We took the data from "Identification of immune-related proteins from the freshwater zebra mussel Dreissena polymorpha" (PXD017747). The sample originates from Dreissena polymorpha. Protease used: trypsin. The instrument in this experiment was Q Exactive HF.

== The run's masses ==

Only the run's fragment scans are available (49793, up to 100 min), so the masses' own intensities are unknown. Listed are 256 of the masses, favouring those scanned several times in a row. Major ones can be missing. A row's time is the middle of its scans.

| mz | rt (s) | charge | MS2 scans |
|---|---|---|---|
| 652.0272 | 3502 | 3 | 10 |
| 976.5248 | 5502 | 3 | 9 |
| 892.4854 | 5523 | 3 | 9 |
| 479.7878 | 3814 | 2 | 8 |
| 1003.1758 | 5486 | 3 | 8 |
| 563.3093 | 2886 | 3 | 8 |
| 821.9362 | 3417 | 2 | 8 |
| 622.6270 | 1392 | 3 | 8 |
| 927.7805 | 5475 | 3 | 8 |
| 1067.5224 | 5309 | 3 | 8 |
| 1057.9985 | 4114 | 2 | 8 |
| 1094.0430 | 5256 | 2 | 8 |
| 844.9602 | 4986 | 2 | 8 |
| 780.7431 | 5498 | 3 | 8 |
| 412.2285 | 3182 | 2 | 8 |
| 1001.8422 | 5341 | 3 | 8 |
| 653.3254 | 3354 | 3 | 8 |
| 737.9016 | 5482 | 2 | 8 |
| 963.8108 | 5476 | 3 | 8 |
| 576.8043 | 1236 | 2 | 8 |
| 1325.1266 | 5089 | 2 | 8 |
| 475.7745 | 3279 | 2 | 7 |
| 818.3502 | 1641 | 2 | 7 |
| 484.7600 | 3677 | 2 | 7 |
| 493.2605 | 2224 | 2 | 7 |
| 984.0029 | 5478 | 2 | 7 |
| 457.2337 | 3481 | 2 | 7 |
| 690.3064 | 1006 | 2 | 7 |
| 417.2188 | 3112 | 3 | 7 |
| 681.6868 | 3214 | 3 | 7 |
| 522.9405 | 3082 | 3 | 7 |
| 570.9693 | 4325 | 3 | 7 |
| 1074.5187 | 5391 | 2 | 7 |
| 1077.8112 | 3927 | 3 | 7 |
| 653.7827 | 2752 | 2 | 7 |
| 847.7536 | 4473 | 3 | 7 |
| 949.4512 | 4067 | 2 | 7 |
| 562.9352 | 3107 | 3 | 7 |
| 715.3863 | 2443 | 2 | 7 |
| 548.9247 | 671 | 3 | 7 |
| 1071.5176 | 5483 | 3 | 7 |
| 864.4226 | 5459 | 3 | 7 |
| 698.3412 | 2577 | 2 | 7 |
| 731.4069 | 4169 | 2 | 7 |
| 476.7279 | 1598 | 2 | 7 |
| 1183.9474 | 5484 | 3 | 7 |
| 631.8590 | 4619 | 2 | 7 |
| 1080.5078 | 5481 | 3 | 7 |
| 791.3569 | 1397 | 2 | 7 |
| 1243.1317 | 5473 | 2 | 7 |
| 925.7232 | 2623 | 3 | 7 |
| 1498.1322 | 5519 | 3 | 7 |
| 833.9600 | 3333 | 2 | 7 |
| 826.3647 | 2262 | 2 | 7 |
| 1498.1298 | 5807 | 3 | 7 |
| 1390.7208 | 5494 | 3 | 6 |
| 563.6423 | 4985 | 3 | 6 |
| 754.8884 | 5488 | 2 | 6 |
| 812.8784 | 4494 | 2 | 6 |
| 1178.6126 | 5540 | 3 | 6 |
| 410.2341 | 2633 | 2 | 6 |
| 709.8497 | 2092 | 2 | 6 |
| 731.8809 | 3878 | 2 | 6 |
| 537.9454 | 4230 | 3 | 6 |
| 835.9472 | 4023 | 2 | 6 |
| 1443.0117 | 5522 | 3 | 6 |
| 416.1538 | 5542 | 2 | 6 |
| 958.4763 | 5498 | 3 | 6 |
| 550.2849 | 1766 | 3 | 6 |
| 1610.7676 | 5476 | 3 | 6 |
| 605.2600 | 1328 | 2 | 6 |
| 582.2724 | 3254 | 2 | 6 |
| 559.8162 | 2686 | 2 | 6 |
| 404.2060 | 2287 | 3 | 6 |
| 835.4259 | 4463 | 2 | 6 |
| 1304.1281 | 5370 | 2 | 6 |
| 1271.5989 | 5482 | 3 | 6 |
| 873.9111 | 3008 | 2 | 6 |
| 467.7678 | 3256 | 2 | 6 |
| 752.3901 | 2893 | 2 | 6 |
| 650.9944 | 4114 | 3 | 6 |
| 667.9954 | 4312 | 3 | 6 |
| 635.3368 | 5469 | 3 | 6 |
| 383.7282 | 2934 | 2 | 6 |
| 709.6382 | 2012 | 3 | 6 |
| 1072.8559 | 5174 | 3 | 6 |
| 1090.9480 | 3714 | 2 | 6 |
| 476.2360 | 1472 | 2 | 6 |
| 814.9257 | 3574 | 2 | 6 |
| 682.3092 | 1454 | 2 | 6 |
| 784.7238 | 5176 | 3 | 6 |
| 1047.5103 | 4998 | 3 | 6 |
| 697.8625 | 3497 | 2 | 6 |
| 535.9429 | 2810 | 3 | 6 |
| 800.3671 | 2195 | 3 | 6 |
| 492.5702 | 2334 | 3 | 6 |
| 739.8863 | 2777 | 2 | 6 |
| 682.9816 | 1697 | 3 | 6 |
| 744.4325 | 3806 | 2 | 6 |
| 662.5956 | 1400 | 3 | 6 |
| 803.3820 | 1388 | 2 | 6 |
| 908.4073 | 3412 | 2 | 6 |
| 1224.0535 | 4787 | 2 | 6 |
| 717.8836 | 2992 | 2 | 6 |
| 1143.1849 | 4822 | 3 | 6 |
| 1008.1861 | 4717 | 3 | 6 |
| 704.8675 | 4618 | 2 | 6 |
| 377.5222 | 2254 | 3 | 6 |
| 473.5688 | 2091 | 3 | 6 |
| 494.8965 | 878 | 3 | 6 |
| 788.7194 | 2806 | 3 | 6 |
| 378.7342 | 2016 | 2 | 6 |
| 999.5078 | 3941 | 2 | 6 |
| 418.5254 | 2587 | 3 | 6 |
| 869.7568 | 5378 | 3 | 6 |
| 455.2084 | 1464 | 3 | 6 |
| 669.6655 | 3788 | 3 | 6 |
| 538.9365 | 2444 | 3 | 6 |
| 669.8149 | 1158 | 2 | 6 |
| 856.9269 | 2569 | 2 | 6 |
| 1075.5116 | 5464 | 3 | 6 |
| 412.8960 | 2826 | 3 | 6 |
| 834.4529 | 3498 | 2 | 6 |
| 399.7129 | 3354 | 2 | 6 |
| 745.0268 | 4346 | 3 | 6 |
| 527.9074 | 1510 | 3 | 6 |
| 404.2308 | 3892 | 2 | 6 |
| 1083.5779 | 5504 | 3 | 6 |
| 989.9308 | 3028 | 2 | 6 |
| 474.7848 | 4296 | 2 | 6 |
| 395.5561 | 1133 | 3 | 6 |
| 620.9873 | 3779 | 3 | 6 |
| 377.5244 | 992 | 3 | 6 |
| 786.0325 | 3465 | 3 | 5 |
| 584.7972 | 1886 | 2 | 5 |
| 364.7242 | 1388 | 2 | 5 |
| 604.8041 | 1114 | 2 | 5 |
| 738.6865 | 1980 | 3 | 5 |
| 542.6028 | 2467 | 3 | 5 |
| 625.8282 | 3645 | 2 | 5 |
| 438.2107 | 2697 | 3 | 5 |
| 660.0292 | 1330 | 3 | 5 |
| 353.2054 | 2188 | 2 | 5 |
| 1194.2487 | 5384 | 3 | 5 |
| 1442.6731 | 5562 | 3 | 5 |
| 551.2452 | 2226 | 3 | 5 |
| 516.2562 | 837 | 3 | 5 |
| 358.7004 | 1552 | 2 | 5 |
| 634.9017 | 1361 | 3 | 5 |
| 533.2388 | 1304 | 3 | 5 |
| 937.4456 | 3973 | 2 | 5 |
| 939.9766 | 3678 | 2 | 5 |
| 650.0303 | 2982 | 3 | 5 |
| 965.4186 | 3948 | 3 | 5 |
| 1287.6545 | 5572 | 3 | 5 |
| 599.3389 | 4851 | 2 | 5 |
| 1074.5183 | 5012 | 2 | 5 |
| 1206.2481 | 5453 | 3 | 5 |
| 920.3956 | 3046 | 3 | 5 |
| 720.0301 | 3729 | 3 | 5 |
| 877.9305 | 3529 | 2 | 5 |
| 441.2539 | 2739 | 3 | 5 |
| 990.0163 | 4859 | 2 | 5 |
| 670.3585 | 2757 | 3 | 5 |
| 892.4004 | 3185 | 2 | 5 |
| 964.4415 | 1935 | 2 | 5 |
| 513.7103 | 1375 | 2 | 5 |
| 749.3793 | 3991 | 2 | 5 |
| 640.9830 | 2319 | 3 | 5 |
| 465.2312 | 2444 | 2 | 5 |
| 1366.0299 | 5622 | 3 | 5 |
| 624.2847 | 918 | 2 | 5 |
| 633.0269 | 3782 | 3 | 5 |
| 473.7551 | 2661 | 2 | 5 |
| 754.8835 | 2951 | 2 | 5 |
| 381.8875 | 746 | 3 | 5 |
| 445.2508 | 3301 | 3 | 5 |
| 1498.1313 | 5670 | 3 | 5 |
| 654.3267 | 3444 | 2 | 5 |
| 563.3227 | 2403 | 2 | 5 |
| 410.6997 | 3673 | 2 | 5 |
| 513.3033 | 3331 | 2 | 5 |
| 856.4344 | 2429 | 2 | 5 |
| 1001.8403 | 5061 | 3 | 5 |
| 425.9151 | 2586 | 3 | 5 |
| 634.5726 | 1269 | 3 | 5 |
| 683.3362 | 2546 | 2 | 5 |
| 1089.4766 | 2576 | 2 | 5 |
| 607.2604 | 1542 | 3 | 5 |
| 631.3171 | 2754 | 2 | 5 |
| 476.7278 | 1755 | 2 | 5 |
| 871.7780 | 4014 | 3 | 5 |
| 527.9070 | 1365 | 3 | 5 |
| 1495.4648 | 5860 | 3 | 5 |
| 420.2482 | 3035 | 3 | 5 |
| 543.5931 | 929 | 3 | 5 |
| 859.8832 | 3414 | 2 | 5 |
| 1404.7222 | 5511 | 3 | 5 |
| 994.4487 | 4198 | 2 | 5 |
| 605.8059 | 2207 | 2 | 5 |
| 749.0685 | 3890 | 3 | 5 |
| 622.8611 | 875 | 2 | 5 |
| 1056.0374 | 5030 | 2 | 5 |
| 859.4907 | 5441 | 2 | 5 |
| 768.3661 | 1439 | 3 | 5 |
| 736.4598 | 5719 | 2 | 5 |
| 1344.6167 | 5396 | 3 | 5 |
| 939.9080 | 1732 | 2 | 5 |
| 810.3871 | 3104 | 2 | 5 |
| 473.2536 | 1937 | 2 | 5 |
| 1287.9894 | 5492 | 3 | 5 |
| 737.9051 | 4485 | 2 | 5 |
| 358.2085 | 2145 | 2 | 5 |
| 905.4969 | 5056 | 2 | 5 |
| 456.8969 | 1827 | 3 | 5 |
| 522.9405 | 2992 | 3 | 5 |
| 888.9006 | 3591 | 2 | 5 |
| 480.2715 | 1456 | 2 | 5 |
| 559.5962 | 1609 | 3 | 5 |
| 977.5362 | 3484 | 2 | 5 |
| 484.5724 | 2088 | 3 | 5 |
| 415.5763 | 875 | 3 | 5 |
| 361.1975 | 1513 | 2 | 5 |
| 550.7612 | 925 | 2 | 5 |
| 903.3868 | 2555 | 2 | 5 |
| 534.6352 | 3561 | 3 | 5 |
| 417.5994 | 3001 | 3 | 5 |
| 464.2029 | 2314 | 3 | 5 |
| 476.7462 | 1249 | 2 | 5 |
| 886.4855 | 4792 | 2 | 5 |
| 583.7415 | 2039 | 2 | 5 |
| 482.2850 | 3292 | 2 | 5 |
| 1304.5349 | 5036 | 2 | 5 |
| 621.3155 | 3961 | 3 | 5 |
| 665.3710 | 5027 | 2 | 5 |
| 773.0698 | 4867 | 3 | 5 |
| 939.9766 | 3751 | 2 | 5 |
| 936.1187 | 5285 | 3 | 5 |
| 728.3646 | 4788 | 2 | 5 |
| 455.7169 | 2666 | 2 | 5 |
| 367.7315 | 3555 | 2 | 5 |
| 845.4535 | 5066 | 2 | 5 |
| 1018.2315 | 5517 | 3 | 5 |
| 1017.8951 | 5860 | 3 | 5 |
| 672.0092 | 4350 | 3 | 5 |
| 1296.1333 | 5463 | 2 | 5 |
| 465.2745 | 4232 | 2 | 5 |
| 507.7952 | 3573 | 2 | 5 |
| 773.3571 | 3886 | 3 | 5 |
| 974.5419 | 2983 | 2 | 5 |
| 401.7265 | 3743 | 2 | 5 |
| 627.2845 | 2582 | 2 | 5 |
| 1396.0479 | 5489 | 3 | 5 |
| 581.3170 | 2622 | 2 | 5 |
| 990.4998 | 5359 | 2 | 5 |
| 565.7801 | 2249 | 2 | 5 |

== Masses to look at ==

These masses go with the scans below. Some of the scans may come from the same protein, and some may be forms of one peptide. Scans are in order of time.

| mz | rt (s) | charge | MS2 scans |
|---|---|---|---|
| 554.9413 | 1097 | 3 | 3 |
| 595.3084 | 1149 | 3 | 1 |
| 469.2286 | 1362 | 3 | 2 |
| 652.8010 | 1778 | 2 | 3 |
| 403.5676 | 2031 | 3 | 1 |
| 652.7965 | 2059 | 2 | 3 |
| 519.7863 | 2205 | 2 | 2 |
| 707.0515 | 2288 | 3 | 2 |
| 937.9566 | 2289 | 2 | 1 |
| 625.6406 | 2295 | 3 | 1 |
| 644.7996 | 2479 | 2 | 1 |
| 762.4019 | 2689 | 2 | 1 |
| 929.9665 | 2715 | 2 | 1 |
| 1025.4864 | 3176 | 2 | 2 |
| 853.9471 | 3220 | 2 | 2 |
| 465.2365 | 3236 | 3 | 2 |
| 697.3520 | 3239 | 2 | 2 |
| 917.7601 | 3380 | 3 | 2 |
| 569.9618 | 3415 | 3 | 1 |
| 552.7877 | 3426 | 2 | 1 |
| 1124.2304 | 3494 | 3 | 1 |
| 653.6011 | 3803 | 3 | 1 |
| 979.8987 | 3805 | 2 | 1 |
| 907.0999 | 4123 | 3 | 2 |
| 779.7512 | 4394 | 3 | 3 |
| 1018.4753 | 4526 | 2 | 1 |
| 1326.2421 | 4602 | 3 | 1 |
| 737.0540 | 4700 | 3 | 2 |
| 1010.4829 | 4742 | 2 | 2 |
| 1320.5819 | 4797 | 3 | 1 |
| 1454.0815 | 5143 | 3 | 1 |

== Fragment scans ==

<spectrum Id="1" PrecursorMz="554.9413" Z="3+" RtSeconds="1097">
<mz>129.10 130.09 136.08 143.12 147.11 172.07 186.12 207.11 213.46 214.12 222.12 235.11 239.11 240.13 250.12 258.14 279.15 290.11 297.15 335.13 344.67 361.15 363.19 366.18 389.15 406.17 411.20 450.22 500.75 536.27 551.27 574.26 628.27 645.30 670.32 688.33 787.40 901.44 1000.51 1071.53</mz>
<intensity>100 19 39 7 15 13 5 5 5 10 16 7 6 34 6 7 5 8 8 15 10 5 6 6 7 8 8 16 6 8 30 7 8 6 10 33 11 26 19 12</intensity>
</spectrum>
Candidate sequences:
- EKGNYAVNVHTSSEK (99%)
From: Filamin-A (DPMN_032751, A0A9D4RKE0)
Peak identities: 129.10 (y1-H2O); 130.09 (y1-NH3); 136.08 (imm. Y); 147.11 (y1); 172.07 (internal GN); 186.12 (internal KG); 207.11 (internal YA-CO); 214.12 (internal VN); 235.11 (internal YA); 239.11 (internal HT); 240.13 (b2-H2O); 258.14 (b2); 297.15 (b3-H2O); 335.13 (internal GNY); 344.67 (y6^2); 363.19 (y3); 406.17 (internal GNYA); 411.20 (b4-H2O); 450.22 (y4); 500.75 (y9^2); 536.27 (y10^2); 551.27 (y5); 574.26 (b5-H2O); 645.30 (b6-H2O); 670.32 (y6-H2O); 688.33 (y6); 787.40 (y7); 901.44 (y8); 1000.51 (y9); 1071.53 (y10)

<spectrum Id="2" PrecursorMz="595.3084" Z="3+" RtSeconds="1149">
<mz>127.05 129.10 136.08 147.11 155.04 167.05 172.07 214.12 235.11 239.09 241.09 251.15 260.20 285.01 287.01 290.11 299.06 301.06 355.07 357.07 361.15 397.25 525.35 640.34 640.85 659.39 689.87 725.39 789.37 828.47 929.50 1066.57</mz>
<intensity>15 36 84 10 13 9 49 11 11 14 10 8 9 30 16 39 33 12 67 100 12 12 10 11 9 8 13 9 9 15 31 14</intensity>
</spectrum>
Candidate sequences:
- GNYAVNVHTSSEKHIK (99%)
From: Filamin-A (DPMN_032751, A0A9D4RKE0)
Peak identities: 129.10 (y1-H2O); 136.08 (imm. Y); 147.11 (y1); 155.04 (b2-NH3); 172.07 (b2); 260.20 (y2); 397.25 (y3); 525.35 (y4); 640.34 (y11^2); 689.87 (y12^2); 725.39 (y13^2); 828.47 (y7); 929.50 (y8); 1066.57 (y9)

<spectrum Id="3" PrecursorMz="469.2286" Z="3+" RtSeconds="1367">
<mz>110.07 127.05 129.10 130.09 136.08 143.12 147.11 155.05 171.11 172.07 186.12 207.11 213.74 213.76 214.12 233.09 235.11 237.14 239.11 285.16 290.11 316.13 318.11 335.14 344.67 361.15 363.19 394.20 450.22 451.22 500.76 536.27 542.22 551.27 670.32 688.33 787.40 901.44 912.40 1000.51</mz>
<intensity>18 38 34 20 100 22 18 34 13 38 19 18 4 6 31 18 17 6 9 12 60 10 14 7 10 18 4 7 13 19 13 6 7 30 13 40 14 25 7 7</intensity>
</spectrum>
Compared with scan 1, this peptide measures about 257.14 Da lighter. The peaks in common include scan 1's y5, y6, y6^2, y7, y8, y9, y9^2 and y10^2.
Candidate sequences:
- GNYAVNVHTSSEK (99%)
From: Filamin-A (DPMN_032751, A0A9D4RKE0)
Peak identities: 110.07 (imm. H); 129.10 (y1-H2O); 130.09 (y1-NH3); 136.08 (imm. Y); 143.12 (internal AV-CO); 147.11 (y1); 155.05 (b2-NH3); 171.11 (internal AV); 172.07 (b2); 186.12 (internal VN-CO); 207.11 (internal YA-CO); 214.12 (internal VN); 235.11 (internal YA); 237.14 (internal VH); 239.11 (internal HT); 285.16 (internal AVN); 318.11 (b3-NH3); 335.14 (b3); 344.67 (y6^2); 363.19 (y3); 394.20 (y7^2); 450.22 (y4); 451.22 (y8^2); 500.76 (y9^2); 536.27 (y10^2); 551.27 (y5); 670.32 (y6-H2O); 688.33 (y6); 787.40 (y7); 901.44 (y8); 1000.51 (y9)

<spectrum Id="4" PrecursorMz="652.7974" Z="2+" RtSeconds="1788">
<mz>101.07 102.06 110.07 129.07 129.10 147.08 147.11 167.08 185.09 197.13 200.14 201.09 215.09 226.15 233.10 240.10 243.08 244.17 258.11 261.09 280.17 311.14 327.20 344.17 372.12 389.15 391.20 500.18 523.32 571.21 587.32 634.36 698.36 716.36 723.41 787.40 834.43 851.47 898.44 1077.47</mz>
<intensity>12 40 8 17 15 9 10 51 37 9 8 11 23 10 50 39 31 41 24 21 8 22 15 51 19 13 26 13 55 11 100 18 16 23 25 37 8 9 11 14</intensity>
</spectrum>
Candidate sequences:
- EMEQAEPVM(ox)PK (99%)
From: Filamin-A (DPMN_032751, A0A9D4RKE0)
Peak identities: 101.07 (imm. Q); 102.06 (a1); 129.10 (y1-H2O); 147.11 (y1); 197.13 (internal PV); 201.09 (internal AE); 226.15 (y2-H2O); 233.10 (a2); 240.10 (internal EQ-H2O); 243.08 (b2-H2O); 244.17 (y2); 258.11 (internal EQ); 261.09 (b2); 327.20 (y3-CH4SO); 344.17 (internal PVM(ox)); 372.12 (b3-H2O); 389.15 (internal MEQ); 391.20 (y3); 500.18 (b4-H2O); 523.32 (y5-CH4SO); 571.21 (b5-H2O); 587.32 (y5); 698.36 (y6-H2O); 716.36 (y6); 723.41 (y7-CH4SO); 787.40 (y7); 851.47 (y8-CH4SO); 898.44 (y8-NH3)

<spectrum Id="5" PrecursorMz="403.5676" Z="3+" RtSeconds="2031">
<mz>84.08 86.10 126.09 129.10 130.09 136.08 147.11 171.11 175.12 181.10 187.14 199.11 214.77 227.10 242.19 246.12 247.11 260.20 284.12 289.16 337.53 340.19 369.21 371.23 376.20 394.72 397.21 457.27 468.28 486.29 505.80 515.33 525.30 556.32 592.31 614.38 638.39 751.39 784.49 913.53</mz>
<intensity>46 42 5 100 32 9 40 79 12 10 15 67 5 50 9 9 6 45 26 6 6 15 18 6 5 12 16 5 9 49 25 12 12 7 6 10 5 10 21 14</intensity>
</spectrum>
Candidate sequences:
- PTPEGLKPEIK (99%)
From: Filamin-A (DPMN_032751, A0A9D4RKE0)
Peak identities: 84.08 (imm. K-NH3); 86.10 (imm. L/I); 129.10 (y1-H2O); 130.09 (y1-NH3); 147.11 (y1); 171.11 (a2); 181.10 (b2-H2O); 199.11 (b2); 227.10 (internal PE); 242.19 (y2-H2O); 260.20 (y2); 284.12 (internal PEG); 337.53 (y9^3); 340.19 (internal PEI); 371.23 (y3-H2O); 397.21 (internal PEGL); 457.27 (y8^2); 468.28 (y4-H2O); 486.29 (y4); 505.80 (y9^2); 525.30 (internal PEGLK); 556.32 (y10^2); 614.38 (y5); 784.49 (y7); 913.53 (y8)

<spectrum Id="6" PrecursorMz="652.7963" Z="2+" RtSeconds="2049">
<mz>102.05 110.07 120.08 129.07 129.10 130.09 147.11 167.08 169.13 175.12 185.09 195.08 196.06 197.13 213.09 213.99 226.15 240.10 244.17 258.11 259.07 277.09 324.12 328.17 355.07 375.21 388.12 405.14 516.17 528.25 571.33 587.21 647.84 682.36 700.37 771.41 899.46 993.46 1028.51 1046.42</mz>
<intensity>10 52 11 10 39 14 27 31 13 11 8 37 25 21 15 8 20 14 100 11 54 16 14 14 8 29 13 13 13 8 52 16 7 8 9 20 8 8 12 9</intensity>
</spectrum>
Candidate sequences:
- EM(ox)EQAEPVMPK (99%)
From: Filamin-A (DPMN_032751, A0A9D4RKE0)
Peak identities: 102.05 (a1); 129.10 (y1-H2O); 130.09 (y1-NH3); 147.11 (y1); 169.13 (internal PV-CO); 197.13 (internal PV); 213.09 (b2-CH4SO); 226.15 (y2-H2O); 240.10 (internal EQ-H2O); 244.17 (y2); 258.11 (internal EQ); 259.07 (b2-H2O); 277.09 (b2); 328.17 (internal PVM); 375.21 (y3); 388.12 (b3-H2O); 405.14 (internal M(ox)EQ); 516.17 (b4-H2O); 571.33 (y5); 587.21 (b5-H2O); 682.36 (y6-H2O); 700.37 (y6); 771.41 (y7); 899.46 (y8); 1028.51 (y9)

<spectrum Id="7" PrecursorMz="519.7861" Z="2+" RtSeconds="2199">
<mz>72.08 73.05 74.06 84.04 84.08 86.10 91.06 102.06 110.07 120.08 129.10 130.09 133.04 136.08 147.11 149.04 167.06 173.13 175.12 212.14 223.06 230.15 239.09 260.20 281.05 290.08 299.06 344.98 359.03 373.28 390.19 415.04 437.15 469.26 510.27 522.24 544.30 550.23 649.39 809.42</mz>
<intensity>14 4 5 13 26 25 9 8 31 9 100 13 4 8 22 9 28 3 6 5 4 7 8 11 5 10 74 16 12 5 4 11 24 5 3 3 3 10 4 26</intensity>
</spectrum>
Candidate sequences:
- TKC(cam)EFLLK (99%)
From: Filamin-A (DPMN_032751, A0A9D4RKE0)
Peak identities: 74.06 (a1); 84.04 (imm. E-H2O); 84.08 (imm. K-NH3); 86.10 (imm. L/I); 102.06 (imm. E); 120.08 (imm. F); 129.10 (y1-H2O); 130.09 (y1-NH3); 133.04 (imm. C(cam)); 147.11 (y1); 212.14 (b2-H2O); 230.15 (b2); 260.20 (y2); 373.28 (y3); 437.15 (internal C(cam)EF); 469.26 (y7^2); 550.23 (internal C(cam)EFL); 649.39 (y5); 809.42 (y6)

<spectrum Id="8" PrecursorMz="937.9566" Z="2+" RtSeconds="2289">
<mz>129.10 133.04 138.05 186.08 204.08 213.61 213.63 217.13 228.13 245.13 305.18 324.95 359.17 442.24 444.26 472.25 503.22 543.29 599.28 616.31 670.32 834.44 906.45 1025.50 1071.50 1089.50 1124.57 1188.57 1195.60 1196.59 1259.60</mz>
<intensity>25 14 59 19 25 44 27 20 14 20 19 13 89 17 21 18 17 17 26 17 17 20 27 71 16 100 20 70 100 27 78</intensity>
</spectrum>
Candidate sequences:
- GSPFNIAVGDKEM(ox)AHASK (90%)
From: Filamin-A (DPMN_032751, A0A9D4RKE0)
Peak identities: 129.10 (y1-H2O); 228.13 (internal AVG); 305.18 (y3); 359.17 (internal PFN); 442.24 (y4); 472.25 (internal PFNI); 503.22 (b5); 543.29 (internal PFNIA); 599.28 (b6-NH3); 616.31 (b6); 670.32 (b7-NH3); 1025.50 (y10-CH4SO); 1071.50 (y10-H2O); 1089.50 (y10); 1124.57 (y11-CH4SO); 1188.57 (y11); 1195.60 (y12-CH4SO); 1259.60 (y12)

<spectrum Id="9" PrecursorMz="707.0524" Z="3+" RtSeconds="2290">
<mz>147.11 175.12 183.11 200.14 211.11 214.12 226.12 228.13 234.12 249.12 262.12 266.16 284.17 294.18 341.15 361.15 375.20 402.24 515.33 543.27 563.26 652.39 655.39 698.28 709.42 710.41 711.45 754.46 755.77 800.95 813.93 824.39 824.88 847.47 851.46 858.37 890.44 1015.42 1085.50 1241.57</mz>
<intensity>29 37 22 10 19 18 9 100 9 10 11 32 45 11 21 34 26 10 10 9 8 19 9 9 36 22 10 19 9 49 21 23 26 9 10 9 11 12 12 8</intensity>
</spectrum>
Candidate sequences:
- INFTPQDKGNHIVSIK(carb)HK (35%)
From: Filamin-A (DPMN_032751, A0A9D4RKE0), if the peptide is right
Peak identities: 147.11 (y1); 200.14 (a2); 211.11 (b2-NH3); 228.13 (b2); 266.16 (y2-H2O); 284.17 (y2); 341.15 (internal PQD); 375.20 (b3); 652.39 (y11^2); 655.39 (y5); 754.46 (y6); 813.93 (y14-NH3^2)

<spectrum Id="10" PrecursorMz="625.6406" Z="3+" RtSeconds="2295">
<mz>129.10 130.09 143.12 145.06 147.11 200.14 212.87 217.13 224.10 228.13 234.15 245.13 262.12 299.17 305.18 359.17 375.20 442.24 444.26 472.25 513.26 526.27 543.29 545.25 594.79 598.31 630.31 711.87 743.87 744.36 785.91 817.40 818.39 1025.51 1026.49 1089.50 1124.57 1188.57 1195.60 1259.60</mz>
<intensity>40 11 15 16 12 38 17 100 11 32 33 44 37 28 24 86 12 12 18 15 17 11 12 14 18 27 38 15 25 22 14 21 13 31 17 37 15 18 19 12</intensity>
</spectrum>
The same neutral mass as scan 8, in a different charge state and at about the same time. Recurring here: that scan's y3, y4, y10, y11 and y12.
Candidate sequences:
- GSPFNIAVGDKEM(ox)AHASK (99%)
From: Filamin-A (DPMN_032751, A0A9D4RKE0)
Peak identities: 129.10 (y1-H2O); 130.09 (y1-NH3); 145.06 (b2); 147.11 (y1); 224.10 (b3-H2O); 228.13 (internal AVG); 234.15 (y2); 299.17 (internal NIA); 305.18 (y3); 359.17 (internal PFN); 375.20 (internal FNI); 442.24 (y4); 472.25 (internal PFNI); 543.29 (internal PFNIA); 545.25 (y10^2); 594.79 (y11^2); 598.31 (y12-CH4SO^2); 630.31 (y12^2); 711.87 (y14-CH4SO^2); 743.87 (y14^2); 817.40 (y15^2); 1089.50 (y10); 1124.57 (y11-CH4SO); 1188.57 (y11); 1195.60 (y12-CH4SO); 1259.60 (y12)

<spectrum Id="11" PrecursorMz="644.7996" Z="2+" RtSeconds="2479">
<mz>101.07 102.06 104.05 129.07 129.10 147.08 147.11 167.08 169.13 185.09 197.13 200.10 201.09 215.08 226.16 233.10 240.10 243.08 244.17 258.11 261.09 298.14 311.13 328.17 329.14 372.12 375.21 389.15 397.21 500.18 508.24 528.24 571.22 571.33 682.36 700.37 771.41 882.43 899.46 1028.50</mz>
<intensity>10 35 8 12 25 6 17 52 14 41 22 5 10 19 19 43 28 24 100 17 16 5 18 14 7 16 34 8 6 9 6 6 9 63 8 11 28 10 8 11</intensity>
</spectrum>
Against scan 6, this peptide measures about 15.99 Da lighter. Recurring here: that scan's y1, y2, y3, y5, y6, y7, y8 and y9. Moved by the same mass: that scan's b2 to 261.09.
Candidate sequences:
- EMEQAEPVMPK (99%)
From: Filamin-A (DPMN_032751, A0A9D4RKE0)
Peak identities: 101.07 (imm. Q); 102.06 (a1); 104.05 (imm. M); 129.10 (y1-H2O); 147.11 (y1); 169.13 (internal PV-CO); 197.13 (internal PV); 200.10 (internal QA); 201.09 (internal AE); 226.16 (y2-H2O); 233.10 (a2); 240.10 (internal EQ-H2O); 243.08 (b2-H2O); 244.17 (y2); 258.11 (internal EQ); 261.09 (b2); 298.14 (internal AEP); 311.13 (internal EQA-H2O); 328.17 (internal PVM); 329.14 (internal EQA); 372.12 (b3-H2O); 375.21 (y3); 389.15 (internal MEQ); 397.21 (internal AEPV); 500.18 (b4-H2O); 571.22 (b5-H2O); 571.33 (y5); 682.36 (y6-H2O); 700.37 (y6); 771.41 (y7); 882.43 (y8-NH3); 899.46 (y8); 1028.50 (y9)

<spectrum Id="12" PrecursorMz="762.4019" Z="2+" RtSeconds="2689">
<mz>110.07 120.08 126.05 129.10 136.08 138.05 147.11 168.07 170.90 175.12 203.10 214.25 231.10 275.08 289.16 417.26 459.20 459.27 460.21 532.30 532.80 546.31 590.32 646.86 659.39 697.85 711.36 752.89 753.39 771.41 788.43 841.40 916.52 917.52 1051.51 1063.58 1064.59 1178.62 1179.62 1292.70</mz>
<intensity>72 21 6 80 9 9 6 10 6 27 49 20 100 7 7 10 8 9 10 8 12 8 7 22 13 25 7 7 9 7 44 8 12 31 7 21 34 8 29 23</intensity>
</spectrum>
Candidate sequences:
- TELDFKELENRK selected as M+2 (99%)
From: Filamin-A (DPMN_032751, A0A9D4RKE0)
Peak identities: 120.08 (imm. F); 129.10 (y1-H2O); 147.11 (y1); 203.10 (a2); 231.10 (b2); 417.26 (y3); 459.20 (b4); 532.30 (y8^2); 532.80 (y8^2 M+1); 546.31 (y4); 659.39 (y5); 752.89 (p-NH3^2); 753.39 (p-NH3^2 M+1); 771.41 (y6-NH3); 788.43 (y6); 916.52 (y7); 1063.58 (y8); 1064.59 (y8 M+1); 1178.62 (y9); 1179.62 (y9 M+1)

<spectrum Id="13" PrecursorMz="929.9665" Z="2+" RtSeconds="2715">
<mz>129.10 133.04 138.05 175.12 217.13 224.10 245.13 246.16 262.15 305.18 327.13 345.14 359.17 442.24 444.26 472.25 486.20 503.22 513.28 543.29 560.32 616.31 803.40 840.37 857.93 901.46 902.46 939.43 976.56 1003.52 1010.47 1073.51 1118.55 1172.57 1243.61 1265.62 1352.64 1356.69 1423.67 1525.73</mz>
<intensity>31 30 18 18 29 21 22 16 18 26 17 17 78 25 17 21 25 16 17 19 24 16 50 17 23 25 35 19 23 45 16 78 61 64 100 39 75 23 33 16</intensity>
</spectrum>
Against scan 8, this peptide measures about 15.98 Da lighter. Recurring here: that scan's b5, b6, y3 and y4. Moved by the same mass: that scan's y10 to 1073.51, y11 to 1172.57, y12 to 1243.61.
Candidate sequences:
- GSPFNIAVGDKEMAHASK (90%)
From: Filamin-A (DPMN_032751, A0A9D4RKE0)
Peak identities: 129.10 (y1-H2O); 224.10 (b3-H2O); 305.18 (y3); 359.17 (internal PFN); 442.24 (y4); 472.25 (internal PFNI); 486.20 (b5-NH3); 503.22 (b5); 513.28 (y5); 543.29 (internal PFNIA); 616.31 (b6); 857.93 (y16^2); 901.46 (y8); 1073.51 (y10); 1172.57 (y11); 1243.61 (y12); 1356.69 (y13)

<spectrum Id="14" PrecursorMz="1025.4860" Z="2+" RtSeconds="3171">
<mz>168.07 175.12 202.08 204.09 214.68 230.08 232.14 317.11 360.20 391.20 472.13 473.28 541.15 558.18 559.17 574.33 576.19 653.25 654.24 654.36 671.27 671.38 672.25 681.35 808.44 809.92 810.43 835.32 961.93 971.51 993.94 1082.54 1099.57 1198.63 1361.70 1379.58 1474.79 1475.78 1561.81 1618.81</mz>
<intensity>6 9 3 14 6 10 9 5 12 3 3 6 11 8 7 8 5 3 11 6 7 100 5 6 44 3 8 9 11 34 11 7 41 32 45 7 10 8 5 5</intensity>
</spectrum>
Candidate sequences:
- DNSDGSIYVQYHPTIQGR (99%)
From: Filamin-A (DPMN_032751, A0A9D4RKE0)
Peak identities: 175.12 (y1); 202.08 (a2); 230.08 (b2); 232.14 (y2); 317.11 (b3); 360.20 (y3); 391.20 (internal YVQ); 472.13 (b5-NH3); 473.28 (y4); 558.18 (b6-H2O); 574.33 (y5); 576.19 (b6); 654.36 (y6-NH3); 671.27 (b7-H2O); 671.38 (y6); 672.25 (b7-NH3); 681.35 (y11^2); 808.44 (y7); 809.92 (y14^2); 835.32 (b8-NH3); 971.51 (y8); 1082.54 (y9-NH3); 1099.57 (y9); 1198.63 (y10); 1361.70 (y11); 1379.58 (b12); 1561.81 (y13)

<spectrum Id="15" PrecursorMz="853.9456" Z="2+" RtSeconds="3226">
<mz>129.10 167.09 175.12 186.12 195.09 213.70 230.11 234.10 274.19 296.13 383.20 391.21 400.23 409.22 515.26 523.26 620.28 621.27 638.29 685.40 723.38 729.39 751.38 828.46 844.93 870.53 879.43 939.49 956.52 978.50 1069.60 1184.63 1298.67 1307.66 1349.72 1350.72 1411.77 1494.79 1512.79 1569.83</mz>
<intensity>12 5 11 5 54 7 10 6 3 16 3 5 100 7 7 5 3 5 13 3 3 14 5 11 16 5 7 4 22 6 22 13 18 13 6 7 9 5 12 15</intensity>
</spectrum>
Candidate sequences:
- HGTLNDIQVTIDGPAR (99%)
From: Filamin-A (DPMN_032751, A0A9D4RKE0)
Peak identities: 167.09 (a2); 175.12 (y1); 195.09 (b2); 296.13 (b3); 383.20 (y4-NH3); 391.21 (b4-H2O); 400.23 (y4); 409.22 (b4); 515.26 (y5); 523.26 (b5); 620.28 (b6-H2O); 621.27 (b6-NH3); 638.29 (b6); 723.38 (a7); 729.39 (y7); 751.38 (b7); 828.46 (y8); 844.93 (p-H2O^2); 879.43 (b8); 939.49 (y9-NH3); 956.52 (y9); 978.50 (b9); 1069.60 (y10); 1184.63 (y11); 1298.67 (y12); 1307.66 (b12); 1411.77 (y13); 1494.79 (y14-H2O); 1512.79 (y14); 1569.83 (y15)

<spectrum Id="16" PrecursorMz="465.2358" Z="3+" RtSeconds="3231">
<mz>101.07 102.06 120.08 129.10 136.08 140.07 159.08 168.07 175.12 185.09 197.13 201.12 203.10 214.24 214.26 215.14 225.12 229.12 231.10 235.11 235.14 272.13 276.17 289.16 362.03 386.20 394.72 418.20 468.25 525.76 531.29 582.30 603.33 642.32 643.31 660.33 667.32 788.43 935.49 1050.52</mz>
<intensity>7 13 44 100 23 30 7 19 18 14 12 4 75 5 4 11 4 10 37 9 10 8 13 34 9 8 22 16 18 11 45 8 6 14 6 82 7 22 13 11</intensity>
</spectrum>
Candidate sequences:
- TELDFKELENR (99%)
From: Filamin-A (DPMN_032751, A0A9D4RKE0)
Peak identities: 102.06 (imm. E); 120.08 (imm. F); 175.12 (y1); 201.12 (internal LD-CO); 203.10 (a2); 229.12 (internal LD); 231.10 (b2); 272.13 (y2-NH3); 276.17 (internal FK); 289.16 (y2); 386.20 (y6-NH3^2); 394.72 (y6^2); 418.20 (y3); 468.25 (y7^2); 525.76 (y8^2); 531.29 (y4); 582.30 (y9^2); 642.32 (y5-H2O); 660.33 (y5); 788.43 (y6); 935.49 (y7); 1050.52 (y8)

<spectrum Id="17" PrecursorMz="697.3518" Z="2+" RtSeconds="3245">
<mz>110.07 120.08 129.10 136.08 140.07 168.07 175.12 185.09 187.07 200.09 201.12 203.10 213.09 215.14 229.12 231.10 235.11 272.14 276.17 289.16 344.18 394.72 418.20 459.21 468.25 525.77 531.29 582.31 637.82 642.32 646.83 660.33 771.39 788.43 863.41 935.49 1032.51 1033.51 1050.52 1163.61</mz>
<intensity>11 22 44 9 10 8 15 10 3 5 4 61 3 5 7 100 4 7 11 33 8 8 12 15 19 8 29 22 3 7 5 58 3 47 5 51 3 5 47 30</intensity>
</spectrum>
The same neutral mass as scan 16, in a different charge state and at about the same time. The peaks in common include that scan's y5, y6, y6^2, y7, y7^2, y8, y8^2 and y9^2.
Candidate sequences:
- TELDFKELENR (99%)
From: Filamin-A (DPMN_032751, A0A9D4RKE0)
Peak identities: 120.08 (imm. F); 175.12 (y1); 201.12 (internal LD-CO); 203.10 (a2); 213.09 (b2-H2O); 229.12 (internal LD); 231.10 (b2); 272.14 (y2-NH3); 276.17 (internal FK); 289.16 (y2); 344.18 (b3); 394.72 (y6^2); 418.20 (y3); 459.21 (b4); 468.25 (y7^2); 525.77 (y8^2); 531.29 (y4); 582.31 (y9^2); 637.82 (y10-H2O^2); 642.32 (y5-H2O); 646.83 (y10^2); 660.33 (y5); 771.39 (y6-NH3); 788.43 (y6); 863.41 (b7); 935.49 (y7); 1032.51 (y8-H2O); 1050.52 (y8); 1163.61 (y9)

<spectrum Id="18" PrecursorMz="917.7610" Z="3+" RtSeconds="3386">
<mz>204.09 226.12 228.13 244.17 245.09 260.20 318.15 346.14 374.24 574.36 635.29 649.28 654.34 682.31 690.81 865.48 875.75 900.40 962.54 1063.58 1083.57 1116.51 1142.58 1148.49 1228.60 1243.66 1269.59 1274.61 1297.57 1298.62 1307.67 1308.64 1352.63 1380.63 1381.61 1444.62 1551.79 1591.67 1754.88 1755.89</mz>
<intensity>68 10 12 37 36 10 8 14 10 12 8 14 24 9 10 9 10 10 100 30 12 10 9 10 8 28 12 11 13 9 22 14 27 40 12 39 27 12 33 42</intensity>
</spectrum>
Candidate sequences:
- ENKGDRAEFSYM(ox)PM(ox)TPGAYSINIK (90%)
From: Filamin-A (DPMN_032751, A0A9D4RKE0)
Peak identities: 226.12 (internal PGA); 228.13 (internal IN); 244.17 (y4^2); 245.09 (internal M(ox)P); 260.20 (y2); 346.14 (internal PM(ox)T); 374.24 (y3); 574.36 (y5); 649.28 (b11^2); 654.34 (y12^2); 865.48 (y8); 900.40 (b8); 962.54 (y9); 1063.58 (y10); 1116.51 (b10-H2O); 1243.66 (y12-CH4SO); 1269.59 (a11); 1297.57 (b11); 1307.67 (y12); 1444.62 (b12)

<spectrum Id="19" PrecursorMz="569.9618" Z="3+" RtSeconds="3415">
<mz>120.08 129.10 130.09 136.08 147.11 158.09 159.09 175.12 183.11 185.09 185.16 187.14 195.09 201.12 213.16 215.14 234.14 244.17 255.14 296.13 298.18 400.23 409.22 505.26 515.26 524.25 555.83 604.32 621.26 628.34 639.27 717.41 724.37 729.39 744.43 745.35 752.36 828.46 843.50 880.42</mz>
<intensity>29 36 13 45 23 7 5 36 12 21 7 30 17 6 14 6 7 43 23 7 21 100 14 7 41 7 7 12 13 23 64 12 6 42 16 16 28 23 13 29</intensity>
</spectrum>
Against scan 15, the neutral mass is about 0.99 Da heavier. Recurring here: that scan's b2, b3, b4, y1, y4, y5, y7 and y8. Shifted by that mass: that scan's b5 to 524.25, b6 to 639.27, b7 to 752.36, b8 to 880.42.
Candidate sequences:
- HGTLN(deam)DIQVTIDGPAR (99%)
From: Filamin-A (DPMN_032751, A0A9D4RKE0)
Peak identities: 158.09 (y1-NH3); 175.12 (y1); 183.11 (internal VT-H2O); 187.14 (internal TL-CO); 195.09 (b2); 201.12 (internal VT); 215.14 (internal TL); 296.13 (b3); 400.23 (y4); 409.22 (b4); 515.26 (y5); 524.25 (b5); 621.26 (b6-H2O); 628.34 (y6); 639.27 (b6); 724.37 (a7); 729.39 (y7); 752.36 (b7); 828.46 (y8); 880.42 (b8)

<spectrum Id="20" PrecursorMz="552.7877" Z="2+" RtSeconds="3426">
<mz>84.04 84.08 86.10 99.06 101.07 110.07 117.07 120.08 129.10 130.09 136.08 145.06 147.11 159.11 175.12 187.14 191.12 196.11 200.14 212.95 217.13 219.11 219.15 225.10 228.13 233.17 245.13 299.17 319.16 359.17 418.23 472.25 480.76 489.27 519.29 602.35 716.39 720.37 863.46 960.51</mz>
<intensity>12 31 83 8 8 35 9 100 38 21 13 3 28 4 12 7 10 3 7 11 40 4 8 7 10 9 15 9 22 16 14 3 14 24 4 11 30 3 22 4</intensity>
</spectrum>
Compared with scan 8, the neutral mass is about 770.34 Da lighter. Shifted by that mass: that scan's y10 to 319.16 (y3 here), y11 to 418.23 (y4 here), y12 to 489.27 (y5 here).
Candidate sequences:
- GSPFNIAVGDK (99%)
From: Filamin-A (DPMN_032751, A0A9D4RKE0)
Peak identities: 84.08 (imm. K-NH3); 86.10 (imm. L/I); 117.07 (a2); 120.08 (imm. F); 129.10 (y1-H2O); 130.09 (y1-NH3); 145.06 (b2); 147.11 (y1); 200.14 (internal NI-CO); 217.13 (internal PF-CO); 228.13 (internal NI); 245.13 (internal PF); 299.17 (internal NIA); 319.16 (y3); 359.17 (internal PFN); 418.23 (y4); 472.25 (y9-NH3^2); 480.76 (y9^2); 489.27 (y5); 602.35 (y6); 716.39 (y7); 863.46 (y8); 960.51 (y9)

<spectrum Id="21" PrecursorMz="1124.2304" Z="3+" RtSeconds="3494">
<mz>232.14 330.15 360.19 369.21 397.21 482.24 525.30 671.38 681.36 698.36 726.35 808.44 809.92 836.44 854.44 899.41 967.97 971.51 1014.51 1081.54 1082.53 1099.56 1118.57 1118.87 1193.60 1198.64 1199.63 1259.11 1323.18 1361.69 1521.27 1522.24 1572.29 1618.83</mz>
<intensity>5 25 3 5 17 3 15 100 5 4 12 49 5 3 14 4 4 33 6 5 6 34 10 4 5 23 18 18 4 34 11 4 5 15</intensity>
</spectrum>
Compared with scan 14, this peptide measures about 1320.71 Da heavier. Recurring here: that scan's y6, y7, y8, y9, y10, y11, y11^2 and y14^2.
Candidate sequences:
- MPTPEGLKPEIKDNSDGSIYVQYHPTIQGR (90%)
From: Filamin-A (DPMN_032751, A0A9D4RKE0)
Peak identities: 232.14 (y2); 330.15 (b3); 360.19 (y3); 397.21 (internal PEGL); 525.30 (internal PEGLK); 671.38 (y6); 681.36 (y11^2); 698.36 (a7); 726.35 (b7); 808.44 (y7); 809.92 (y14^2); 836.44 (b8-H2O); 854.44 (b8); 967.97 (y17^2); 971.51 (y8); 1014.51 (y27^3); 1081.54 (y9-H2O); 1082.53 (y9-NH3); 1099.56 (y9); 1118.57 (p-NH3^3); 1193.60 (b11); 1198.64 (y10); 1259.11 (y22^2); 1323.18 (y23^2); 1361.69 (y11); 1521.27 (y27^2); 1618.83 (y14)

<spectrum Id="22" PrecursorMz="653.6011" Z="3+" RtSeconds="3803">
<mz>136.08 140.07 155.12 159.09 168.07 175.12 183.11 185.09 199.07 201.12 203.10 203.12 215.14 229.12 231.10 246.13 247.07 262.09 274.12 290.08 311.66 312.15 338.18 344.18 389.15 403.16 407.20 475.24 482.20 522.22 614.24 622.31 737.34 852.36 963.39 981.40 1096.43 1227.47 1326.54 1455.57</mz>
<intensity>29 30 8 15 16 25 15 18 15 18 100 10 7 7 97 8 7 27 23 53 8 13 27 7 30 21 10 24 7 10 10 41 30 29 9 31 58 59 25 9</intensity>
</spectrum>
Candidate sequences:
- TELC(cam)EVMDEDDFHYR (99%)
From: Filamin-A (DPMN_032751, A0A9D4RKE0)
Peak identities: 136.08 (imm. Y); 175.12 (y1); 201.12 (internal EV-CO); 203.10 (a2); 229.12 (internal EV); 231.10 (b2); 246.13 (internal LC(cam)-CO); 247.07 (internal MD); 262.09 (internal C(cam)E-CO); 274.12 (internal LC(cam)); 290.08 (internal C(cam)E); 311.66 (y4^2); 338.18 (y2); 344.18 (b3); 389.15 (internal C(cam)EV); 403.16 (internal ELC(cam)); 475.24 (y3); 482.20 (y7-H2O^2); 614.24 (y9^2); 622.31 (y4); 737.34 (y5); 852.36 (y6); 963.39 (y7-H2O); 981.40 (y7); 1096.43 (y8); 1227.47 (y9); 1326.54 (y10); 1455.57 (y11)

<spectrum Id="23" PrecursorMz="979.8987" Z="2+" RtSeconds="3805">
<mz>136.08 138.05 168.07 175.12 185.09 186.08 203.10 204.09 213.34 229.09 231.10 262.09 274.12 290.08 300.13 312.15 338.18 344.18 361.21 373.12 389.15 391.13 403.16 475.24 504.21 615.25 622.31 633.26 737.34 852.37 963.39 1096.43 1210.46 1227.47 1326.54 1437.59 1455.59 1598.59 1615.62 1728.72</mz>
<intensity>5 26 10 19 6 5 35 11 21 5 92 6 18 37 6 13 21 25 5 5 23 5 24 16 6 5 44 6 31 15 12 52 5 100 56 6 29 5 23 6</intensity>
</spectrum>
The same neutral mass as scan 22, at another charge and at about the same time. Shared peaks include scan 22's y3, y4, y5, y6, y8, y9, y10 and y11.
Candidate sequences:
- TELC(cam)EVMDEDDFHYR (99%)
From: Filamin-A (DPMN_032751, A0A9D4RKE0)
Peak identities: 136.08 (imm. Y); 175.12 (y1); 203.10 (a2); 231.10 (b2); 262.09 (internal C(cam)E-CO); 274.12 (internal LC(cam)); 290.08 (internal C(cam)E); 338.18 (y2); 344.18 (b3); 389.15 (internal C(cam)EV); 403.16 (internal ELC(cam)); 475.24 (y3); 504.21 (b4); 615.25 (b5-H2O); 622.31 (y4); 633.26 (b5); 737.34 (y5); 852.37 (y6); 963.39 (y7-H2O); 1096.43 (y8); 1227.47 (y9); 1326.54 (y10); 1437.59 (y11-H2O); 1455.59 (y11); 1598.59 (y12-NH3); 1615.62 (y12); 1728.72 (y13)

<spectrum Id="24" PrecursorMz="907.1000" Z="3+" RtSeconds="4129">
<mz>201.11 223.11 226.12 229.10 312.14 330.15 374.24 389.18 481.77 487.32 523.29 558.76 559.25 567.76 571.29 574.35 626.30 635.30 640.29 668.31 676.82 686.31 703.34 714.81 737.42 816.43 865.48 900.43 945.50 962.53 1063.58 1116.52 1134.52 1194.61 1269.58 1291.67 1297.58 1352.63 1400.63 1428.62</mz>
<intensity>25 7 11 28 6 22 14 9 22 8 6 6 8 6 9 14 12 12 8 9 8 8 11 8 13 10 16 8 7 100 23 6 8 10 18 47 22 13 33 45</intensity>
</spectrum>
Against scan 18, the neutral mass is about 31.98 Da lighter. The peaks in common include that scan's b11, y3, y5, y8, y9 and y10.
Candidate sequences:
- ENKGDRAEFSYMPMTPGAYSINIK (99%)
From: Filamin-A (DPMN_032751, A0A9D4RKE0)
Peak identities: 201.11 (internal MP-CO); 226.12 (internal PGA); 229.10 (internal MP); 312.14 (internal PMT-H2O); 330.15 (internal PMT); 374.24 (y3); 389.18 (internal PGAY); 481.77 (y9^2); 487.32 (y4); 523.29 (y10-H2O^2); 558.76 (b10-H2O^2); 559.25 (b10-NH3^2); 567.76 (b10^2); 574.35 (y5); 640.29 (b11-H2O^2); 703.34 (y13-NH3^2); 714.81 (b12^2); 737.42 (y6); 865.48 (y8); 945.50 (y9-NH3); 962.53 (y9); 1063.58 (y10); 1116.52 (b10-H2O); 1134.52 (b10); 1194.61 (y11); 1269.58 (a11); 1291.67 (y12); 1297.58 (b11); 1400.63 (a12); 1428.62 (b12)

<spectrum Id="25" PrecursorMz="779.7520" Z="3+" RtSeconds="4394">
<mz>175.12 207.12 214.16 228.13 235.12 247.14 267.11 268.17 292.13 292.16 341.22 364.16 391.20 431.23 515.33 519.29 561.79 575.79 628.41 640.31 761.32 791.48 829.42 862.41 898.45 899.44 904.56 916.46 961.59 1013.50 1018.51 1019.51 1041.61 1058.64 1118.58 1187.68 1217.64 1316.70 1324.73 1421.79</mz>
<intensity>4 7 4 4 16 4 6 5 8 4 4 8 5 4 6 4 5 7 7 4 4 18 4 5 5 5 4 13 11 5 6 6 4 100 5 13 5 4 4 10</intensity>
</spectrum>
Candidate sequences:
- KYQVYFSPHEPGIYILNIR (99%)
From: Filamin-A (DPMN_032751, A0A9D4RKE0)
Peak identities: 175.12 (y1); 207.12 (internal PH-CO); 228.13 (internal QV); 235.12 (internal PH); 267.11 (internal HE); 268.17 (internal PGI); 292.13 (internal YQ); 292.16 (b2); 341.22 (internal ILN); 364.16 (internal PHE); 391.20 (internal YQV); 431.23 (internal PGIY); 515.33 (y4); 519.29 (b4); 575.79 (b9^2); 628.41 (y5); 640.31 (b10^2); 791.48 (y6); 829.42 (b6); 898.45 (b7-H2O); 899.44 (b7-NH3); 904.56 (y7); 916.46 (b7); 961.59 (y8); 1013.50 (b8); 1041.61 (y9-NH3); 1058.64 (y9); 1187.68 (y10); 1324.73 (y11); 1421.79 (y12)

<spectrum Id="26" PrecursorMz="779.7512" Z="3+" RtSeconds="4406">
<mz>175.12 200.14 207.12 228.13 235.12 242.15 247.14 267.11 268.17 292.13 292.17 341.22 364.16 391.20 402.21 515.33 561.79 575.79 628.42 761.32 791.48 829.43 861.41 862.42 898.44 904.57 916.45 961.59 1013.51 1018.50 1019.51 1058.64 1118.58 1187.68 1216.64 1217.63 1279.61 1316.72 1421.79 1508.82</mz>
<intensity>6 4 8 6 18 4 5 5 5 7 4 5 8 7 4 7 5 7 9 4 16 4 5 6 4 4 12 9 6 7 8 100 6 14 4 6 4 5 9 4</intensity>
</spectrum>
Same precursor as scan 25 and at about the same time. The peaks in common include that scan's y4, y5, y6, y7, y8, y9, y10 and y12.
Candidate sequences:
- KYQVYFSPHEPGIYILNIR (99%)
From: Filamin-A (DPMN_032751, A0A9D4RKE0)
Peak identities: 175.12 (y1); 200.14 (internal QV-CO); 207.12 (internal PH-CO); 228.13 (internal QV); 235.12 (internal PH); 267.11 (internal HE); 268.17 (internal PGI); 292.13 (internal YQ); 292.17 (b2); 341.22 (internal ILN); 364.16 (internal PHE); 391.20 (internal YQV); 402.21 (b3-H2O); 515.33 (y4); 575.79 (b9^2); 628.42 (y5); 791.48 (y6); 829.43 (b6); 898.44 (b7-H2O); 904.57 (y7); 916.45 (b7); 961.59 (y8); 1013.51 (b8); 1058.64 (y9); 1187.68 (y10); 1279.61 (b10); 1421.79 (y12); 1508.82 (y13)

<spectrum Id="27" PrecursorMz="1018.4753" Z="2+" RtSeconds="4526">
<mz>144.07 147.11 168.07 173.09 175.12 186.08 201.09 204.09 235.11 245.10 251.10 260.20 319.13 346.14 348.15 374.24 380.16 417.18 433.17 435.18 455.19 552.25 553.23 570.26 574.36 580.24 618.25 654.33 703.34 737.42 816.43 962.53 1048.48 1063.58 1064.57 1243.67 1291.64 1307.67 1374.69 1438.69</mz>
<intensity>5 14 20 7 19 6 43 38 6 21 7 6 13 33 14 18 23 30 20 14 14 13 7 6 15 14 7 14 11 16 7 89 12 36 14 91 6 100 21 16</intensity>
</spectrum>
Against scan 18, this peptide measures about 715.33 Da lighter. Recurring here: scan 18's y2, y3, y5, y9, y10, y12 and y12^2.
Candidate sequences:
- AEFSYMPM(ox)TPGAYSINIK (99%)
From: Filamin-A (DPMN_032751, A0A9D4RKE0)
Peak identities: 147.11 (y1); 173.09 (a2); 201.09 (b2); 235.11 (internal FS); 245.10 (internal PM(ox)); 251.10 (internal SY); 260.20 (y2); 346.14 (internal PM(ox)T); 348.15 (b3); 374.24 (y3); 417.18 (b4-H2O); 435.18 (b4); 574.36 (y5); 580.24 (b5-H2O); 654.33 (y12^2); 737.42 (y6); 962.53 (y9); 1063.58 (y10); 1243.67 (y12-CH4SO); 1307.67 (y12); 1438.69 (y13)

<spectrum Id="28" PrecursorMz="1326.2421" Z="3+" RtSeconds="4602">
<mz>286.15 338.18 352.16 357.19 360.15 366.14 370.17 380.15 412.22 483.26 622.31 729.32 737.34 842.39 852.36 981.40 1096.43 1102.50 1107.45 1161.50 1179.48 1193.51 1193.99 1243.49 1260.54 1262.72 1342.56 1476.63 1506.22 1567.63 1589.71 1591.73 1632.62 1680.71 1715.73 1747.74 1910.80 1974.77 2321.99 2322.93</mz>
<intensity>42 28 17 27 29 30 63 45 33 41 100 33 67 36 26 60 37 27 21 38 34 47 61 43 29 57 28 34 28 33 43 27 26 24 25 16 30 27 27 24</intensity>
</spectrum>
Candidate sequences:
- IPGTNPFDMEASITDPEGKTELC(cam)EVM(ox)DEDDFHYR selected as M+2 (90%)
From: Filamin-A (DPMN_032751, A0A9D4RKE0)
Peak identities: 338.18 (y2); 360.15 (internal PFD); 370.17 (internal PGTN); 412.22 (internal PEGK); 483.26 (b5); 622.31 (y4); 737.34 (y5); 842.39 (b8); 852.36 (y6); 981.40 (y7); 1096.43 (y8); 1102.50 (b10); 1161.50 (y19-CH4SO^2); 1193.51 (y19^2); 1243.49 (y9); 1260.54 (b12); 1342.56 (y10); 1589.71 (b15); 1680.71 (y13-CH4SO); 1910.80 (y15-CH4SO); 1974.77 (y15); 2321.99 (y19-CH4SO)

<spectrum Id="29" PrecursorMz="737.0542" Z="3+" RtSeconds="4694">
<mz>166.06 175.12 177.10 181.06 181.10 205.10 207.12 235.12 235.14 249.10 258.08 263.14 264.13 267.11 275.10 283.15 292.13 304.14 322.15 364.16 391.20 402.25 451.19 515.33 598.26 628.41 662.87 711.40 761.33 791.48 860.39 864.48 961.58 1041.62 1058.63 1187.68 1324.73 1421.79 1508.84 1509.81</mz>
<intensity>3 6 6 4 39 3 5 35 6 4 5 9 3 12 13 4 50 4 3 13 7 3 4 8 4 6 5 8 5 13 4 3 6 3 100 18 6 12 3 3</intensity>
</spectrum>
Compared with scan 26, this peptide measures about 128.09 Da lighter. The peaks in common include that scan's y1, y4, y5, y6, y8, y9, y10 and y12.
Candidate sequences:
- YQVYFSPHEPGIYILNIR (99%)
From: Filamin-A (DPMN_032751, A0A9D4RKE0)
Peak identities: 175.12 (y1); 207.12 (internal PH-CO); 235.12 (internal PH); 235.14 (internal VY-CO); 249.10 (internal HE-H2O); 263.14 (internal VY); 264.13 (a2); 267.11 (internal HE); 275.10 (b2-NH3); 292.13 (b2); 304.14 (internal SPH-H2O); 322.15 (internal SPH); 364.16 (internal PHE); 391.20 (b3); 402.25 (y3); 451.19 (internal SPHE); 515.33 (y4); 628.41 (y5); 662.87 (y11^2); 711.40 (y12^2); 791.48 (y6); 961.58 (y8); 1058.63 (y9); 1187.68 (y10); 1324.73 (y11); 1421.79 (y12)

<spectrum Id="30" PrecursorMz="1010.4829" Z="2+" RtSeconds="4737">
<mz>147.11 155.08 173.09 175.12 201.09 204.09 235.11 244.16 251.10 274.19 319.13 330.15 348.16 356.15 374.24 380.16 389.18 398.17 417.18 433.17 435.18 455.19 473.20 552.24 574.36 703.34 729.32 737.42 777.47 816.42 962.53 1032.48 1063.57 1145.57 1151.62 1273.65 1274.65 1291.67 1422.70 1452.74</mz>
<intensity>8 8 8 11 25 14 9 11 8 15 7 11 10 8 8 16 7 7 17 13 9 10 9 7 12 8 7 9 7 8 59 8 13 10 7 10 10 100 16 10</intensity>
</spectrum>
Relative to scan 27, the neutral mass is about 15.98 Da lighter. The peaks in common include that scan's b3, b4, y1, y3, y5, y6, y9 and y10. Shifted by that mass: scan 27's y12 to 1291.67, y13 to 1422.70.
Candidate sequences:
- AEFSYMPMTPGAYSINIK (99%)
From: Filamin-A (DPMN_032751, A0A9D4RKE0)
Peak identities: 147.11 (y1); 155.08 (internal PG); 173.09 (a2); 201.09 (b2); 235.11 (internal FS); 251.10 (internal SY); 330.15 (b3-H2O); 348.16 (b3); 374.24 (y3); 380.16 (internal FSY-H2O); 389.18 (internal PGAY); 398.17 (internal FSY); 417.18 (b4-H2O); 435.18 (b4); 574.36 (y5); 703.34 (y13-NH3^2); 737.42 (y6); 962.53 (y9); 1063.57 (y10); 1273.65 (y12-H2O); 1274.65 (y12-NH3); 1291.67 (y12); 1422.70 (y13)

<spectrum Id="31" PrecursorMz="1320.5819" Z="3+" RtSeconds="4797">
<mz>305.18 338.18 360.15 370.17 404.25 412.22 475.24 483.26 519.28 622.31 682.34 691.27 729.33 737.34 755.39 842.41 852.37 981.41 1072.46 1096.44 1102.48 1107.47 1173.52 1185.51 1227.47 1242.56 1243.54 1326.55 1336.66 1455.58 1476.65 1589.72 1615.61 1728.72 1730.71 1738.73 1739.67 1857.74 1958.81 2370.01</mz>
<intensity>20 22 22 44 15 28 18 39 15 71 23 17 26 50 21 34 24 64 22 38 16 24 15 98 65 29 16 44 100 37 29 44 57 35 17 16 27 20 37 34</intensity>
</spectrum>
Candidate sequences:
- IPGTNPFDMEASITDPEGKTELC(cam)EVMDEDDFHYR selected as M+1 (99%)
From: Filamin-A (DPMN_032751, A0A9D4RKE0)
Peak identities: 338.18 (y2); 360.15 (internal PFD); 370.17 (internal PGTN); 412.22 (internal PEGK); 475.24 (y3); 483.26 (b5); 622.31 (y4); 691.27 (internal PFDMEA); 737.34 (y5); 842.41 (b8); 852.37 (y6); 981.41 (y7); 1072.46 (y17^2); 1096.44 (y8); 1102.48 (b10); 1173.52 (b11); 1185.51 (y19^2); 1227.47 (y9); 1242.56 (b12-H2O); 1243.54 (b12-NH3); 1326.55 (y10); 1455.58 (y11); 1589.72 (b15); 1615.61 (y12); 1728.72 (y13); 1738.73 (y29^2); 1857.74 (y14); 1958.81 (y15); 2370.01 (y19)

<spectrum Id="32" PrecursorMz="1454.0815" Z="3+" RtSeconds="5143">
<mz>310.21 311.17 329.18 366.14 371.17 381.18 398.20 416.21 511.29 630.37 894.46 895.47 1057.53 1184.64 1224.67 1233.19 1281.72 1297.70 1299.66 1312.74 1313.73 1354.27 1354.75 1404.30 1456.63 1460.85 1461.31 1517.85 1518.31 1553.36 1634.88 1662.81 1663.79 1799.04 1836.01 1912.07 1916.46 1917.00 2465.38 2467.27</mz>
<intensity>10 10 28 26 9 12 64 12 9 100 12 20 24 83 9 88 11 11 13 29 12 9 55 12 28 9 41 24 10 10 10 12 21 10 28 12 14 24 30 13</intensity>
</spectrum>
Candidate sequences:
- SQISISNC(cam)SDYALN(deam)VLEPEIVDLTGSLKKPSGAIEPC(cam)ILK (75%)
From: Filamin-A (DPMN_032751, A0A9D4RKE0), if the peptide is right
Peak identities: 311.17 (b3-H2O); 329.18 (b3); 371.17 (internal PC(cam)I); 398.20 (b4-H2O); 416.21 (b4); 511.29 (b5-H2O); 630.37 (y5); 1184.64 (y11); 1224.67 (y23-NH3^2); 1233.19 (y23^2); 1297.70 (y24^2); 1312.74 (y12); 1354.27 (y25^2); 1461.31 (y27^2); 1517.85 (y28^2); 1553.36 (y29^2); 1634.88 (y30^2); 1799.04 (y17); 1912.07 (y18); 1916.46 (y35^2); 2465.38 (y23)

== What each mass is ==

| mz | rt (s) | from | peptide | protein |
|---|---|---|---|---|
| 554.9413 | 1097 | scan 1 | EKGNYAVNVHTSSEK | Filamin-A (A0A9D4RKE0) |
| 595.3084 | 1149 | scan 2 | GNYAVNVHTSSEKHIK | Filamin-A (A0A9D4RKE0) |
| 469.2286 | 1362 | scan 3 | GNYAVNVHTSSEK | Filamin-A (A0A9D4RKE0) |
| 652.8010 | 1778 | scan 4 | EMEQAEPVM(ox)PK | Filamin-A (A0A9D4RKE0) |
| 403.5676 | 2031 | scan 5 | PTPEGLKPEIK | Filamin-A (A0A9D4RKE0) |
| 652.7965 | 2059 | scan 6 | EM(ox)EQAEPVMPK | Filamin-A (A0A9D4RKE0) |
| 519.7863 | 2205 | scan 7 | TKC(cam)EFLLK | Filamin-A (A0A9D4RKE0) |
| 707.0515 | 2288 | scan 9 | INFTPQDKGNHIVSIK(carb)HK (only a guess) | Filamin-A (A0A9D4RKE0), if the peptide is right |
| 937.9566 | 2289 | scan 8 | GSPFNIAVGDKEM(ox)AHASK | Filamin-A (A0A9D4RKE0) |
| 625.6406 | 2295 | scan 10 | GSPFNIAVGDKEM(ox)AHASK | Filamin-A (A0A9D4RKE0) |
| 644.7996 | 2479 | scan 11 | EMEQAEPVMPK | Filamin-A (A0A9D4RKE0) |
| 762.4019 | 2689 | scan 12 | TELDFKELENRK selected as M+2 | Filamin-A (A0A9D4RKE0) |
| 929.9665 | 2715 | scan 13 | GSPFNIAVGDKEMAHASK | Filamin-A (A0A9D4RKE0) |
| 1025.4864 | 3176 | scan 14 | DNSDGSIYVQYHPTIQGR | Filamin-A (A0A9D4RKE0) |
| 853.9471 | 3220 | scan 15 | HGTLNDIQVTIDGPAR | Filamin-A (A0A9D4RKE0) |
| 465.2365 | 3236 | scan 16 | TELDFKELENR | Filamin-A (A0A9D4RKE0) |
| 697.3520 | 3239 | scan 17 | TELDFKELENR | Filamin-A (A0A9D4RKE0) |
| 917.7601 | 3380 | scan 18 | ENKGDRAEFSYM(ox)PM(ox)TPGAYSINIK | Filamin-A (A0A9D4RKE0) |
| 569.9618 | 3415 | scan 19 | HGTLN(deam)DIQVTIDGPAR | Filamin-A (A0A9D4RKE0) |
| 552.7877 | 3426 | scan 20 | GSPFNIAVGDK | Filamin-A (A0A9D4RKE0) |
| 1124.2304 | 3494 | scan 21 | MPTPEGLKPEIKDNSDGSIYVQYHPTIQGR | Filamin-A (A0A9D4RKE0) |
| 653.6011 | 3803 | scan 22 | TELC(cam)EVMDEDDFHYR | Filamin-A (A0A9D4RKE0) |
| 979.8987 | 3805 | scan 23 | TELC(cam)EVMDEDDFHYR | Filamin-A (A0A9D4RKE0) |
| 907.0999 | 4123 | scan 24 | ENKGDRAEFSYMPMTPGAYSINIK | Filamin-A (A0A9D4RKE0) |
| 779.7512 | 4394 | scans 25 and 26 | KYQVYFSPHEPGIYILNIR | Filamin-A (A0A9D4RKE0) |
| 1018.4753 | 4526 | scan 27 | AEFSYMPM(ox)TPGAYSINIK | Filamin-A (A0A9D4RKE0) |
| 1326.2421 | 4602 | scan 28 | IPGTNPFDMEASITDPEGKTELC(cam)EVM(ox)DEDDFHYR selected as M+2 | Filamin-A (A0A9D4RKE0) |
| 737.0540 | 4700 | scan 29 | YQVYFSPHEPGIYILNIR | Filamin-A (A0A9D4RKE0) |
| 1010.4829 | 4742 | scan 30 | AEFSYMPMTPGAYSINIK | Filamin-A (A0A9D4RKE0) |
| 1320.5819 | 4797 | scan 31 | IPGTNPFDMEASITDPEGKTELC(cam)EVMDEDDFHYR selected as M+1 | Filamin-A (A0A9D4RKE0) |
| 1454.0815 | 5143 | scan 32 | SQISISNC(cam)SDYALN(deam)VLEPEIVDLTGSLKKPSGAIEPC(cam)ILK (uncertain) | Filamin-A (A0A9D4RKE0), if the peptide is right |

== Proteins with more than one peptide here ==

- Scans 1, 2, 3, 4, 5, 6, 7, 8, 10, 11, 12, 13, 14, 15, 16, 17, 18, 19, 20, 21, 22, 23, 24, 25, 26, 27, 28, 29, 30 and 31: 19 peptides of Filamin-A (DPMN_032751, A0A9D4RKE0). These scans cover residues 18-47, 100-115, 121-144, 222-257, 297-326 and 356-408 of its 916 residues. Scans 9 and 32 may belong here too.